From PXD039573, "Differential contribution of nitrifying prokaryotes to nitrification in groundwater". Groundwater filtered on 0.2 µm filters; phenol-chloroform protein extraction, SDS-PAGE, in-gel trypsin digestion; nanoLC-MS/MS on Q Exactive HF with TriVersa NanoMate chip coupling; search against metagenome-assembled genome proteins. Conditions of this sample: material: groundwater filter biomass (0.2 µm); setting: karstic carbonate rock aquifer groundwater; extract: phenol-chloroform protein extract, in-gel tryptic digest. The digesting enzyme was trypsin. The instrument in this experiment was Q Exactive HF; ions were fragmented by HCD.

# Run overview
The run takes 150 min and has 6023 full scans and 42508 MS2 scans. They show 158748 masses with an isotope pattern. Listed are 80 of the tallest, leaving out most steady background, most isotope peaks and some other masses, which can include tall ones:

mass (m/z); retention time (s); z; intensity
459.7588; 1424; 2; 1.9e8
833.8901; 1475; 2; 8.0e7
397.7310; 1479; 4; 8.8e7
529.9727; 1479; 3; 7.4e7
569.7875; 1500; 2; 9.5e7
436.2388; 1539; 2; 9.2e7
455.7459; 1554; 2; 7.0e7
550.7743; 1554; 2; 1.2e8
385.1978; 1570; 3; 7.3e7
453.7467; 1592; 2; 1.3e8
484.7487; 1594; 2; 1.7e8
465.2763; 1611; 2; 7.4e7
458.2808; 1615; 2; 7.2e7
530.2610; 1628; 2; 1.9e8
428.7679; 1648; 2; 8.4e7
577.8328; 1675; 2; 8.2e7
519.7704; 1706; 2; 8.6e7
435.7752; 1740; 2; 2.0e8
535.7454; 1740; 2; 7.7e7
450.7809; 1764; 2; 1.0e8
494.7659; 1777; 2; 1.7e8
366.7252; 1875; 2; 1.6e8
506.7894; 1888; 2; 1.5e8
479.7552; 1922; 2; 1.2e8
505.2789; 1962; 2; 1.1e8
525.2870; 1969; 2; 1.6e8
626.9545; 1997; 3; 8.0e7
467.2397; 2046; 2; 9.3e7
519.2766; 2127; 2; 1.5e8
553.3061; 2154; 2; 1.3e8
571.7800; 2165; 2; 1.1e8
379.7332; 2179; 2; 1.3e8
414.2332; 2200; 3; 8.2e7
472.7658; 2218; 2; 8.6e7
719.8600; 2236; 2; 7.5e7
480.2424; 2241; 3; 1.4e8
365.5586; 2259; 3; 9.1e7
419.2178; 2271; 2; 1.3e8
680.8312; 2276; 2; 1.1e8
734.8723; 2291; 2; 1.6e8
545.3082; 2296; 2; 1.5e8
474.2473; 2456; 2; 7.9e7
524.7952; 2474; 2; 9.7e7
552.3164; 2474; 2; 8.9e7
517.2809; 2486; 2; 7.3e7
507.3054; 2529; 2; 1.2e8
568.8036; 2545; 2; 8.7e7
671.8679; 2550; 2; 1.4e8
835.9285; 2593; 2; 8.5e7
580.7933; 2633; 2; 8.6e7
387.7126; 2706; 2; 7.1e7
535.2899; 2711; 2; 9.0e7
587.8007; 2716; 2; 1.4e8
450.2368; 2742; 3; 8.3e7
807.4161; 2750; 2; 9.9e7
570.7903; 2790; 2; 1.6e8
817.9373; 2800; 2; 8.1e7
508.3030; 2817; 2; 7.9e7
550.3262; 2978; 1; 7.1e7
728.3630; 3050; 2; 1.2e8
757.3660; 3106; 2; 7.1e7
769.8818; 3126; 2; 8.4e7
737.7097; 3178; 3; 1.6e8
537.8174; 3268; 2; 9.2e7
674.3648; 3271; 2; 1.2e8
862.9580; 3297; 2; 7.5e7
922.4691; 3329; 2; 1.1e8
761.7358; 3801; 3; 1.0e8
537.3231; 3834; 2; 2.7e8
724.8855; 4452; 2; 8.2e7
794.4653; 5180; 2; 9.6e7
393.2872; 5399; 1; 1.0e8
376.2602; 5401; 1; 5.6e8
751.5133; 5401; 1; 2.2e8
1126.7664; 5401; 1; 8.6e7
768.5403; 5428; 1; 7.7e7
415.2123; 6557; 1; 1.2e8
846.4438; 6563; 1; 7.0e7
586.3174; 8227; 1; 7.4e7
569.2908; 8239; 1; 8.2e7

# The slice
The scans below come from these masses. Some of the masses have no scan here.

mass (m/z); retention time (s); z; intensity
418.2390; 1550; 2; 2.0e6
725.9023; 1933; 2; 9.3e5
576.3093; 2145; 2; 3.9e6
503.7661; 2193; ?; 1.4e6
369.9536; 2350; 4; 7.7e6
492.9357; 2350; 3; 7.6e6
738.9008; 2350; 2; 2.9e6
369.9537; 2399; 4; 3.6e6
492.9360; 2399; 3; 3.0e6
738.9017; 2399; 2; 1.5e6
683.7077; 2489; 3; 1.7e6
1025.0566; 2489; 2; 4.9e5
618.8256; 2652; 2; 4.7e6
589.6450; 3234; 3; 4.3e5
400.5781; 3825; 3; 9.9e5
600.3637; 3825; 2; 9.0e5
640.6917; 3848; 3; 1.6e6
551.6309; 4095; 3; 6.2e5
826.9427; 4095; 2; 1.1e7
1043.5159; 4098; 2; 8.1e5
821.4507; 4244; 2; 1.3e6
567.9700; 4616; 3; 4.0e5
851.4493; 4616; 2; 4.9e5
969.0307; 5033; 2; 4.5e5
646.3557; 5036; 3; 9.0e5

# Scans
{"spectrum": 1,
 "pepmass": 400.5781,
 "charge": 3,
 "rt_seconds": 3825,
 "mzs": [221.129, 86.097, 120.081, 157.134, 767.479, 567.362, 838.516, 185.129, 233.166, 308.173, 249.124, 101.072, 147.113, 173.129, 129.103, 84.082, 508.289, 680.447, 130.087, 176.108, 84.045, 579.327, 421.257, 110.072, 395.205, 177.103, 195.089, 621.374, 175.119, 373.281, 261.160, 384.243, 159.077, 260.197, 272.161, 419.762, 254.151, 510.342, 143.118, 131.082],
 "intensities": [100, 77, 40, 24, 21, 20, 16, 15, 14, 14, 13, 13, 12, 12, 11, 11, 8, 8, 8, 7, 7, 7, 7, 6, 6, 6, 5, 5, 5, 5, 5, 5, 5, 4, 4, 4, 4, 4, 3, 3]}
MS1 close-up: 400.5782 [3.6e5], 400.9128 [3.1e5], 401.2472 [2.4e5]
Possible sequences:
- TFLASIGHLLK, 99%
Marked peaks: 221.129: a2; 86.097: imm. L/I; 120.081: imm. F; 157.134: internal LA-CO; 767.479: y7; 567.362: y5; 838.516: y8; 185.129: internal LA; 233.166: internal FL-CO; 308.173: internal IGH; 249.124: b2; 147.113: y1; 129.103: y1-H2O; 84.082: imm. K-NH3; 680.447: y6; 130.087: y1-NH3; 421.257: internal IGHL; 110.072: imm. H; 395.205: internal SIGH; 195.089: internal GH; 373.281: y3; 261.160: internal FL; 384.243: y7^2+; 159.077: internal AS; 260.197: y2; 272.161: internal LAS; 419.762: y8^2+; 254.151: internal LAS-H2O; 510.342: y4; 131.082: internal AS-CO

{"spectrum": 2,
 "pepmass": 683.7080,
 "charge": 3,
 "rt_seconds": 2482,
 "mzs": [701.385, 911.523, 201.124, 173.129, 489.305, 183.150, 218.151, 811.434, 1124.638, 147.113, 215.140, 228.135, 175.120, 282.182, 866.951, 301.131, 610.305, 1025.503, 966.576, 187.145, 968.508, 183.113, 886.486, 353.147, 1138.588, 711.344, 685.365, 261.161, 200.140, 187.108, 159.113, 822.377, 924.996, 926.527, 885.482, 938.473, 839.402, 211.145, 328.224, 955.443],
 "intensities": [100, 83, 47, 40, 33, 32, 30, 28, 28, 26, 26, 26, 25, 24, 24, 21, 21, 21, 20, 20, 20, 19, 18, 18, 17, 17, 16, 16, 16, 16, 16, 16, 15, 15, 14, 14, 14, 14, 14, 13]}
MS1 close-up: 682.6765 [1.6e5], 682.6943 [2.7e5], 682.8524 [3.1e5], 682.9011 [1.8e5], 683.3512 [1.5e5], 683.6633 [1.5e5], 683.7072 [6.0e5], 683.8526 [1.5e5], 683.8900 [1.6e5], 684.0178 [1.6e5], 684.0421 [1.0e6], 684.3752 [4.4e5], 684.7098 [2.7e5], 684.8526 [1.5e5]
Possible sequences: unassigned

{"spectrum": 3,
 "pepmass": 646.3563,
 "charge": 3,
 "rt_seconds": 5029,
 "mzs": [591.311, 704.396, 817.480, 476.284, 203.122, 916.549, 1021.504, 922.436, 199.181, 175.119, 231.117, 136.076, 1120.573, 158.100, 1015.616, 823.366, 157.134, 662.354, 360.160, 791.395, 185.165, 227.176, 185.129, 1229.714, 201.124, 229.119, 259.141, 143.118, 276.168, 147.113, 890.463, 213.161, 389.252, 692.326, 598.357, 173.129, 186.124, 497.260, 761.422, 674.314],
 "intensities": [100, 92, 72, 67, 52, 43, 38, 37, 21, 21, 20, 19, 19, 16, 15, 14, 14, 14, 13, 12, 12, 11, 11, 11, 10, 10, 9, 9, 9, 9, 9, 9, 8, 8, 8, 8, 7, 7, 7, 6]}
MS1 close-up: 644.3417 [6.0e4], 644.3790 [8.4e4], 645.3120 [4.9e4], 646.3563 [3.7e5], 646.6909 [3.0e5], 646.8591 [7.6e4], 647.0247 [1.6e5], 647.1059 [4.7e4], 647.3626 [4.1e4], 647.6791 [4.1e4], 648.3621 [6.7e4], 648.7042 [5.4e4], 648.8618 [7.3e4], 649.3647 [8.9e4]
Possible sequences:
- MVEYGKDVVVLLDSITR, 99%
Marked peaks: 591.311: y5; 704.396: y6; 817.480: y7; 476.284: y4; 203.122: a2; 916.549: y8; 1021.504: b9; 922.436: b8; 199.181: internal LL-CO; 175.119: y1; 231.117: b2; 136.076: imm. Y; 1120.573: b10; 1015.616: y9; 823.366: b7; 360.160: b3; 185.165: internal VL-CO; 227.176: internal LL; 1229.714: y11; 201.124: internal SI; 229.119: internal VE; 259.141: y2-NH3; 276.168: y2; 213.161: internal VL; 389.252: y3; 173.129: internal SI-CO; 186.124: y3-H2O^2+

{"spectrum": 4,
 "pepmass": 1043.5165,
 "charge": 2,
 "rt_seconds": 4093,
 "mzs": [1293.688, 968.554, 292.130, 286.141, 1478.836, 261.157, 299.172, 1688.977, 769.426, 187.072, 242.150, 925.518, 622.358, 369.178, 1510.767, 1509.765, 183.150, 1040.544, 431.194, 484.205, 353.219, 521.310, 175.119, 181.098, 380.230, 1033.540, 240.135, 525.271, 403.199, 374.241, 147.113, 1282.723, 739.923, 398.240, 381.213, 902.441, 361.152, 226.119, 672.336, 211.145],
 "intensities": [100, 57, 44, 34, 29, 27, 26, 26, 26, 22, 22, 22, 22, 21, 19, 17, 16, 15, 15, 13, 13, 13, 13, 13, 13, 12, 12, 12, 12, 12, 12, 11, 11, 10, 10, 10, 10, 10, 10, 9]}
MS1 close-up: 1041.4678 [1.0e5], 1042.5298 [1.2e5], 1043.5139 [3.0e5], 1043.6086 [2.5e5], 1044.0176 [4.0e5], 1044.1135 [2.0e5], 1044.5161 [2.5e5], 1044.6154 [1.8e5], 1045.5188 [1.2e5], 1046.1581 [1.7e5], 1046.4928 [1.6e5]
Possible sequences: no reliable match

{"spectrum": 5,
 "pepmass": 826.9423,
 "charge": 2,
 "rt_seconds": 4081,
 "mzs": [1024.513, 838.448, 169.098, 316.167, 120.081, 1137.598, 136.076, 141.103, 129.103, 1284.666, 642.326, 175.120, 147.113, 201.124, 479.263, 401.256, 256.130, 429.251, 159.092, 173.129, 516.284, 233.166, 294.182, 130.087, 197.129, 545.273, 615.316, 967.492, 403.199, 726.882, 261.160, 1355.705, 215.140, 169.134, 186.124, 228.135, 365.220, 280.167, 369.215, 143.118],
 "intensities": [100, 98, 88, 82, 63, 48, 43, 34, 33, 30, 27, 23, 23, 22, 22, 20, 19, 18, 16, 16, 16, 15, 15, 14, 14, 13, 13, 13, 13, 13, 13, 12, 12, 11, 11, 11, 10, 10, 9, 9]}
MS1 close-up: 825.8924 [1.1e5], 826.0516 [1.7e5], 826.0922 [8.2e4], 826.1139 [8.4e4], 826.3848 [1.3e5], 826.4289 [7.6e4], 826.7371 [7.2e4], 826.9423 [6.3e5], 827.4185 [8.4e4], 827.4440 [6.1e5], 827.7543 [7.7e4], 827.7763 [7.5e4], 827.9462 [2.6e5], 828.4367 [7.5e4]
Possible sequences:
- LSPAFLGEPVYNAFK, 99%
Marked peaks: 1024.513: y9; 838.448: y7; 169.098: internal PA; 316.167: internal PAF; 120.081: imm. F; 1137.598: y10; 136.076: imm. Y; 141.103: internal PA-CO; 129.103: y1-H2O; 1284.666: y11; 642.326: y5; 147.113: y1; 201.124: b2; 479.263: y4; 256.130: internal SPA; 429.251: internal PAFL; 173.129: a2; 516.284: b5; 233.166: internal FL-CO; 294.182: y2; 130.087: y1-NH3; 197.129: internal PV; 545.273: internal PVYNA; 615.316: internal PAFLGE; 967.492: y8; 403.199: internal SPAF; 726.882: y13^2+; 261.160: internal FL; 1355.705: y12; 169.134: internal PV-CO; 365.220: y3; 280.167: b3-H2O; 369.215: b4

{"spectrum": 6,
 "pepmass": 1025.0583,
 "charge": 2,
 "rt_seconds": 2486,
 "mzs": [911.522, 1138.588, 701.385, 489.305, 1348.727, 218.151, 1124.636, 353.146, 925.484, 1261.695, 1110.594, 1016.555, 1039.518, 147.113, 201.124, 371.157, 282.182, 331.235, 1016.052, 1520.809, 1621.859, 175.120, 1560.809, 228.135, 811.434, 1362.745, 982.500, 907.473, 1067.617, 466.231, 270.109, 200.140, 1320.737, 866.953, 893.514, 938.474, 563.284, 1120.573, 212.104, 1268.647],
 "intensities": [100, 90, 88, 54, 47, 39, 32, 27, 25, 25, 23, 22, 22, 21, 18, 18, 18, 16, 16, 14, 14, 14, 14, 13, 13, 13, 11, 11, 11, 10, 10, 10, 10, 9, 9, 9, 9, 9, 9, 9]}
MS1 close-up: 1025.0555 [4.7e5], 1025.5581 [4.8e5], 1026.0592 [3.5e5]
Possible sequences: unassigned

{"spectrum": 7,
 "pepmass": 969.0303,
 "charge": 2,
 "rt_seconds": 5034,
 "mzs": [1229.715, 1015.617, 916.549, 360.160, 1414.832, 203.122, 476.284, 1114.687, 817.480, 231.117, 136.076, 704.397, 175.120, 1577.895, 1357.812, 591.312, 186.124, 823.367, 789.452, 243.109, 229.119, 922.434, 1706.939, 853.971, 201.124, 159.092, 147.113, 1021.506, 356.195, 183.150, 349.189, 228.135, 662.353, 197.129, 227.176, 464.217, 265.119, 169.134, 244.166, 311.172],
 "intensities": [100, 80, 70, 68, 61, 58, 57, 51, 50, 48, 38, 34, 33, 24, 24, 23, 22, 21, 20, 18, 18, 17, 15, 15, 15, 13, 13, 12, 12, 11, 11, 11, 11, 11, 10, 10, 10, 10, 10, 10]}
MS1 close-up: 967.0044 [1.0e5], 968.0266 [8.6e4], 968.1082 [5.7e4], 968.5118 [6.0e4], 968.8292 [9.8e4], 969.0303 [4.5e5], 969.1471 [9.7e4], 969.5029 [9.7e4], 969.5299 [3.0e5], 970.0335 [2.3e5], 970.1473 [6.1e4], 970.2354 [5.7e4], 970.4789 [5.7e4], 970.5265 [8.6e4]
Same neutral mass as scan 3, at another charge and at about the same time. Shared peaks include scan 3's y1, y4, y5, y6, y7, y8, y9 and y11.
Possible sequences:
- MVEYGKDVVVLLDSITR, 99%
Marked peaks: 1229.715: y11; 1015.617: y9; 916.549: y8; 360.160: b3; 1414.832: y13; 203.122: a2; 476.284: y4; 1114.687: y10; 817.480: y7; 231.117: b2; 136.076: imm. Y; 704.397: y6; 175.120: y1; 1577.895: y14; 1357.812: y12; 591.312: y5; 186.124: internal GK; 823.367: b7; 789.452: y14^2+; 229.119: internal VE; 922.434: b8; 1706.939: y15; 853.971: y15^2+; 201.124: internal SI; 1021.506: b9; 349.189: internal YGK; 227.176: internal LL; 464.217: internal YGKD

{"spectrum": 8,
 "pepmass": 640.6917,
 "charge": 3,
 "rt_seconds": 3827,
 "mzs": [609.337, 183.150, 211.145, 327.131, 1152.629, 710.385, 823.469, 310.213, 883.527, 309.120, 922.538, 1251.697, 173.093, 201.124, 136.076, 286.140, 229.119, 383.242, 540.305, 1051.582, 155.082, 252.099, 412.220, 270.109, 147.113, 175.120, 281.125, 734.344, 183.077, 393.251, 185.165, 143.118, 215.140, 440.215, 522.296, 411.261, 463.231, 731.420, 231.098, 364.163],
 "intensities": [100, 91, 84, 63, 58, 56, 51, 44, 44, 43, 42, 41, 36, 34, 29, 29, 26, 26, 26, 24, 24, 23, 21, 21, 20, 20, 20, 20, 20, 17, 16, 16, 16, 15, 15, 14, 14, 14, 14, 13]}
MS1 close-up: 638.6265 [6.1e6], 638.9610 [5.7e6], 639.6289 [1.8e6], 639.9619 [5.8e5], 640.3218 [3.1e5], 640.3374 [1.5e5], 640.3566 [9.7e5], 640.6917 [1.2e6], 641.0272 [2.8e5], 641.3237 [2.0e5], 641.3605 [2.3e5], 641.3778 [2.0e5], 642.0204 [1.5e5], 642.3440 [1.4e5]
Possible sequences:
- EASGLPIVTEVLTPEHVK isolated at M+1, 99%
Marked peaks: 609.337: y5; 183.150: internal LP-CO; 211.145: internal LP; 327.131: b4-H2O; 1152.629: y10; 710.385: y6; 823.469: y7; 310.213: internal PIV; 922.538: y8; 1251.697: y11; 173.093: a2; 201.124: internal VT; 229.119: internal EV; 383.242: y3; 540.305: internal PIVTE; 1051.582: y9; 270.109: b3-H2O; 147.113: y1; 183.077: b2-H2O; 215.140: internal LT; 440.215: b5-H2O; 411.261: internal PIVT; 463.231: internal PEHV; 731.420: y13^2+; 231.098: internal TE; 364.163: internal PEH

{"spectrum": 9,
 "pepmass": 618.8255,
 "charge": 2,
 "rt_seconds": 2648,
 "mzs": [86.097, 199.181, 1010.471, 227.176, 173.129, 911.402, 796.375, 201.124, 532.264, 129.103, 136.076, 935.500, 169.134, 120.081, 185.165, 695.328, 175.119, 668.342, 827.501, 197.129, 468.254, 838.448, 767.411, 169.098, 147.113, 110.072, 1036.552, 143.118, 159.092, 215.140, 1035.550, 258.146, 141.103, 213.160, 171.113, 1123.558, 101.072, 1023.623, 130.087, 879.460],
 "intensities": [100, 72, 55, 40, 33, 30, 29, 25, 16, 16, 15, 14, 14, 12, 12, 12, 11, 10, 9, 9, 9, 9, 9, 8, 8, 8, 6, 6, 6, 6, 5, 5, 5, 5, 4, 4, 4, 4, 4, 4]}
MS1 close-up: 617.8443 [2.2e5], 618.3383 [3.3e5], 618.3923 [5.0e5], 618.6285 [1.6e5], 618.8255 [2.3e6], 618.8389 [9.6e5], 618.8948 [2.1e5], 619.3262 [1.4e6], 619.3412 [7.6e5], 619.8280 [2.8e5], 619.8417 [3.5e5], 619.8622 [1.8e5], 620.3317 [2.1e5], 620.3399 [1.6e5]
Possible sequences:
- IIVDTYGGWGR, 99%
Marked peaks: 86.097: imm. L/I; 199.181: a2; 1010.471: y9; 227.176: b2; 911.402: y8; 796.375: y7; 532.264: y5; 136.076: imm. Y; 185.165: internal IV-CO; 695.328: y6; 175.119: y1; 159.092: imm. W; 213.160: internal IV; 1123.558: y10

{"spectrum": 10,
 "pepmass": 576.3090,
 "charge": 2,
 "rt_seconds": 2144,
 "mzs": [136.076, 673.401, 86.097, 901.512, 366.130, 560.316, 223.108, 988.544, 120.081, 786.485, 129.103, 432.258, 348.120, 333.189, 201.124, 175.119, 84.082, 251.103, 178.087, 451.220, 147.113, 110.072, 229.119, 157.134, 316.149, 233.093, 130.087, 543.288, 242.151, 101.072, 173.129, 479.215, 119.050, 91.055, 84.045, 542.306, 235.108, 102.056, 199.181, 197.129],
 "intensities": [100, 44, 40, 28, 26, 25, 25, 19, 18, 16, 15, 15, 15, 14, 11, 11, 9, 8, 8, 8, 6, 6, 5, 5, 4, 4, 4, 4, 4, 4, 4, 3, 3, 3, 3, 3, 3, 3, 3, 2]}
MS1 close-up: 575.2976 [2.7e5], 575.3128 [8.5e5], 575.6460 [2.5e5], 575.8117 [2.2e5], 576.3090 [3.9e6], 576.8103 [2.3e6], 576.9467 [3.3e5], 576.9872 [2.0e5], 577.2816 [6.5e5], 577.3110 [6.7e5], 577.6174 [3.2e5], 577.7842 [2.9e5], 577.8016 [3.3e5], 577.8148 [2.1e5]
Possible sequences:
- YSDILQVGTR, 99%
Marked peaks: 136.076: imm. Y; 673.401: y6; 86.097: imm. L/I; 901.512: y8; 366.130: b3; 560.316: y5; 223.108: a2; 988.544: y9; 786.485: y7; 432.258: y4; 348.120: b3-H2O; 333.189: y3; 201.124: internal DI-CO; 175.119: y1; 251.103: b2; 451.220: a4; 229.119: internal DI; 316.149: internal SDI; 233.093: b2-H2O; 543.288: y5-NH3; 242.151: internal LQ; 101.072: imm. Q; 479.215: b4; 84.045: imm. Q-NH3; 542.306: y5-H2O

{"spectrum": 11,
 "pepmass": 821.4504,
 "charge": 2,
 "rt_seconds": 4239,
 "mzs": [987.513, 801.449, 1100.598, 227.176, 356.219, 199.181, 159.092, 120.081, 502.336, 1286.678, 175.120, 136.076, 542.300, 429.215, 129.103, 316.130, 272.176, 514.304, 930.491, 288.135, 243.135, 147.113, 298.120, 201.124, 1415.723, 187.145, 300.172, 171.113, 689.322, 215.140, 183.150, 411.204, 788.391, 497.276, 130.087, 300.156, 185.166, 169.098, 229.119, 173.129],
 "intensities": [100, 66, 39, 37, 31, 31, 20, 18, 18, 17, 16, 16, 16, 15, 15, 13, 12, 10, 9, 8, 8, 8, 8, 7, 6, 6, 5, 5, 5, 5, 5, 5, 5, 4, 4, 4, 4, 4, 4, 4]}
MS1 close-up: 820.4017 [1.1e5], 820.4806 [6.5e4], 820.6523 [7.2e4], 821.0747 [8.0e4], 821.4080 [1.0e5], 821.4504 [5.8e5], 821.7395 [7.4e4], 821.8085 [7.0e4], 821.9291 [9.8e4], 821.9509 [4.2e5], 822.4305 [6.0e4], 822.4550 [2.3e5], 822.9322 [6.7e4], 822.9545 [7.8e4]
Possible sequences:
- LLEWLGEPSDILTR, 75%
- none of these, 25%
Marked peaks: 987.513: y9; 801.449: y7; 1100.598: y10; 227.176: b2; 356.219: b3; 199.181: a2; 159.092: imm. W; 502.336: y4; 1286.678: y11; 175.120: y1; 542.300: b4; 429.215: internal LEW; 316.130: internal EW; 272.176: internal WL-CO; 514.304: a4; 930.491: y8; 288.135: internal EW-CO; 243.135: internal LE; 298.120: internal EW-H2O; 201.124: internal DI-CO; 1415.723: y12; 187.145: internal LT-CO; 300.172: internal WL; 171.113: internal LG; 215.140: internal LT; 411.204: internal LEW-H2O; 300.156: internal LGE; 229.119: internal DI

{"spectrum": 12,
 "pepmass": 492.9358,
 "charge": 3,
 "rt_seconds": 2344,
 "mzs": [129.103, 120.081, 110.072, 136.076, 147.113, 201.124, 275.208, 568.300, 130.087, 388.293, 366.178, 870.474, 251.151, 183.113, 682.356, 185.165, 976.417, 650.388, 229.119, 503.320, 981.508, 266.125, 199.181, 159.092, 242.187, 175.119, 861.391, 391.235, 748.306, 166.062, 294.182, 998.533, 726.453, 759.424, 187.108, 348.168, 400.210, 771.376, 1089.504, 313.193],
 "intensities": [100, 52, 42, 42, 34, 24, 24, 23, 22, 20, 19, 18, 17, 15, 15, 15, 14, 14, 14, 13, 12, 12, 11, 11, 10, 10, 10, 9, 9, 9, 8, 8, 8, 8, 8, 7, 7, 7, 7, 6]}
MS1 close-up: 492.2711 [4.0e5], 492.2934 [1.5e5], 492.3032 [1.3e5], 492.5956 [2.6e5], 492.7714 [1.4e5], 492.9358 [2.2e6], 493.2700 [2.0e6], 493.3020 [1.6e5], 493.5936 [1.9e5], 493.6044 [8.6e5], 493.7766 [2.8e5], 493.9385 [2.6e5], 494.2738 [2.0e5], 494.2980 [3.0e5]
Possible sequences:
- LDIHQGYFDLKK, 99%
Marked peaks: 129.103: y1-H2O; 120.081: imm. F; 110.072: imm. H; 136.076: imm. Y; 147.113: y1; 201.124: a2; 275.208: y2; 568.300: y9^2+; 130.087: y1-NH3; 388.293: y3; 366.178: internal DIH; 870.474: y7; 251.151: internal IH; 682.356: y11^2+; 650.388: y5; 229.119: b2; 503.320: y4; 981.508: y8-NH3; 266.125: internal HQ; 242.187: internal LK; 998.533: y8; 1089.504: b9

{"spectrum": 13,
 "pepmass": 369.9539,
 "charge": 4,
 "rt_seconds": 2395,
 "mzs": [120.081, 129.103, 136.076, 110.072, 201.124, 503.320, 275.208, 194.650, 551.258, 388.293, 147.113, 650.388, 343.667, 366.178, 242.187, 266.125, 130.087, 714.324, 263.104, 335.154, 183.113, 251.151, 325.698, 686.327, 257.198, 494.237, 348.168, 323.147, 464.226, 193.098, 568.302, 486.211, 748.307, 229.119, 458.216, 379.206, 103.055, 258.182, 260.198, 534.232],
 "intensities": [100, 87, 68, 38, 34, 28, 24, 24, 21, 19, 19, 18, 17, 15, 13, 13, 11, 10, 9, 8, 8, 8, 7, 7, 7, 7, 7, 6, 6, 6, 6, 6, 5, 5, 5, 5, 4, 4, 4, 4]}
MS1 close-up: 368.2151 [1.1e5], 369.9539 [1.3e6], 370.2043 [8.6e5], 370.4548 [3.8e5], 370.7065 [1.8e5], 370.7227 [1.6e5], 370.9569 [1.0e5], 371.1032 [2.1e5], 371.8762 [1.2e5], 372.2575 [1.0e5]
Same neutral mass as scan 12, in a different charge state. Recurring here: scan 12's b2, y1, y2, y3, y4, y5 and y9^2+.
Possible sequences:
- LDIHQGYFDLKK, 99%
Marked peaks: 120.081: imm. F; 129.103: y1-H2O; 136.076: imm. Y; 110.072: imm. H; 201.124: a2; 503.320: y4; 275.208: y2; 194.650: y3^2+; 388.293: y3; 147.113: y1; 650.388: y5; 366.178: internal DIH; 242.187: internal LK; 266.125: internal HQ; 130.087: y1-NH3; 263.104: internal FD; 251.151: internal IH; 325.698: y5^2+; 257.198: y2-H2O; 494.237: internal DIHQ; 323.147: internal HQG; 568.302: y9^2+; 486.211: internal HQGY; 229.119: b2; 379.206: y9^3+; 258.182: y2-NH3

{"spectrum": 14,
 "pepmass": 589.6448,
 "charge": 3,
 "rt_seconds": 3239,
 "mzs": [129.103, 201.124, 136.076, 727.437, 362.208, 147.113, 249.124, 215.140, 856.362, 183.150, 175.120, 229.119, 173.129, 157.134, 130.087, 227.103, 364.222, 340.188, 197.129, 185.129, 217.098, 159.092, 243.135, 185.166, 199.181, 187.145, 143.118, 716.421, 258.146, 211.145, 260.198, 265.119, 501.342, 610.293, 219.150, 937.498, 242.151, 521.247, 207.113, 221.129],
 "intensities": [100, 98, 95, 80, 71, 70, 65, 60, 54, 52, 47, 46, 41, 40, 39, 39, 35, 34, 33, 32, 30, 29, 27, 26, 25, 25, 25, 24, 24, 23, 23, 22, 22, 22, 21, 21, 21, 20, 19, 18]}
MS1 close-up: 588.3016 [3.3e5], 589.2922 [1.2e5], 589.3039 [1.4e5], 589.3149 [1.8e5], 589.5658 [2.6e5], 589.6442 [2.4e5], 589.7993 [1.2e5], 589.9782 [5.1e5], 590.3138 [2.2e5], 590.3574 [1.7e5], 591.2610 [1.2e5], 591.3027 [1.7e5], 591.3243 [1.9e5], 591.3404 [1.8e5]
Possible sequences: no peptide assigned

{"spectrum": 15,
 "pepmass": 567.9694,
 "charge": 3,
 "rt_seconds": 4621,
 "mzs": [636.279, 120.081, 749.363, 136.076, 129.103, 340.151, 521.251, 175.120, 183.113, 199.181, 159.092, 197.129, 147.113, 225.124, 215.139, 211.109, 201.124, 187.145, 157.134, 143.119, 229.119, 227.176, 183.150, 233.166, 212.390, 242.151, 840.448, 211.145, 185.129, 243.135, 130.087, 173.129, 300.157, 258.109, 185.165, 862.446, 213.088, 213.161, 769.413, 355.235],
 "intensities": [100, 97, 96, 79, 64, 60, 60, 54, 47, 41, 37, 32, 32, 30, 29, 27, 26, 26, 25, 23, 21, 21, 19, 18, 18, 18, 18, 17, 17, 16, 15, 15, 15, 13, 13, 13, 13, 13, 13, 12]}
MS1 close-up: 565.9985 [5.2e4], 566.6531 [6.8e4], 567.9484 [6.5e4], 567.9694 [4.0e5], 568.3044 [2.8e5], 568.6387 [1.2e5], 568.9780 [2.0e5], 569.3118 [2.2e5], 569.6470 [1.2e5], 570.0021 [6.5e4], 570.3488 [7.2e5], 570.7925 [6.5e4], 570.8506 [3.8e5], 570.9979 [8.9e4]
Possible sequences:
- ILQEAVDALLDNTMR, 99%
Marked peaks: 636.279: y5; 749.363: y6; 521.251: y4; 175.120: y1; 199.181: a2; 227.176: b2; 840.448: b8; 300.157: internal EAV; 862.446: y7; 769.413: b7; 355.235: b3

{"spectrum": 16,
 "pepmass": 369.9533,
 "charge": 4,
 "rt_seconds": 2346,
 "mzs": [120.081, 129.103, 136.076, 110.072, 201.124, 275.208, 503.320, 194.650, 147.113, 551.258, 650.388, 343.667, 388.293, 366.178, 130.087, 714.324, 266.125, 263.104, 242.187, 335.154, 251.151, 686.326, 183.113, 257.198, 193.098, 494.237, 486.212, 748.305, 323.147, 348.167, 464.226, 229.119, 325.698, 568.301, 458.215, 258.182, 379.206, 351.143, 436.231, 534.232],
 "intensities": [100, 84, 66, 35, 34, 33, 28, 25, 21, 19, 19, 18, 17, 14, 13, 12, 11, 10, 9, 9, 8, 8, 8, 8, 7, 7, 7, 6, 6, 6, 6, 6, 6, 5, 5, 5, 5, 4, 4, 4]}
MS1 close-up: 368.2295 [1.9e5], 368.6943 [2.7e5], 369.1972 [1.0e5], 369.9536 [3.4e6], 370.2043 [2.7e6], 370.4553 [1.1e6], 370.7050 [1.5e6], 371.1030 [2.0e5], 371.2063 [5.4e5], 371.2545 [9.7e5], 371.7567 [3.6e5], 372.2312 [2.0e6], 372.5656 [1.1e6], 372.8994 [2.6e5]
Same neutral mass as scan 12, at another charge and at about the same time. Shared peaks include that scan's b2, y1, y2, y3, y4, y5 and y9^2+.
Possible sequences:
- LDIHQGYFDLKK, 99%
Marked peaks: 120.081: imm. F; 129.103: y1-H2O; 136.076: imm. Y; 110.072: imm. H; 201.124: a2; 275.208: y2; 503.320: y4; 194.650: y3^2+; 147.113: y1; 650.388: y5; 388.293: y3; 366.178: internal DIH; 130.087: y1-NH3; 266.125: internal HQ; 263.104: internal FD; 242.187: internal LK; 251.151: internal IH; 257.198: y2-H2O; 494.237: internal DIHQ; 486.212: internal HQGY; 323.147: internal HQG; 229.119: b2; 325.698: y5^2+; 568.301: y9^2+; 258.182: y2-NH3; 379.206: y9^3+; 436.231: internal IHQG

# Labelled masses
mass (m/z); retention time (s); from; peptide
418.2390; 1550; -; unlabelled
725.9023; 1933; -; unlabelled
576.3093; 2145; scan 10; YSDILQVGTR
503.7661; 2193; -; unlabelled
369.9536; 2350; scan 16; LDIHQGYFDLKK
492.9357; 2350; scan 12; LDIHQGYFDLKK
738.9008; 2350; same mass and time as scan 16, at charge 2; LDIHQGYFDLKK
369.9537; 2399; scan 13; LDIHQGYFDLKK
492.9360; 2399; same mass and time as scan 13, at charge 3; LDIHQGYFDLKK
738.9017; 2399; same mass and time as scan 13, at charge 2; LDIHQGYFDLKK
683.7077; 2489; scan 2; unlabelled
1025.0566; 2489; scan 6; unlabelled
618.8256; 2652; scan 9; IIVDTYGGWGR
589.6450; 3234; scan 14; unlabelled
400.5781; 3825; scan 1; TFLASIGHLLK
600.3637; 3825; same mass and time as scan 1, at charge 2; TFLASIGHLLK
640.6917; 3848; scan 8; EASGLPIVTEVLTPEHVK isolated at M+1
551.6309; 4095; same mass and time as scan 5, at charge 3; LSPAFLGEPVYNAFK
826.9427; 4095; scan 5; LSPAFLGEPVYNAFK
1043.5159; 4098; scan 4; unlabelled
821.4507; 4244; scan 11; LLEWLGEPSDILTR (uncertain)
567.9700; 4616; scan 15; ILQEAVDALLDNTMR
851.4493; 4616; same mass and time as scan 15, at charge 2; ILQEAVDALLDNTMR
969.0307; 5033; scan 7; MVEYGKDVVVLLDSITR
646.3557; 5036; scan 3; MVEYGKDVVVLLDSITR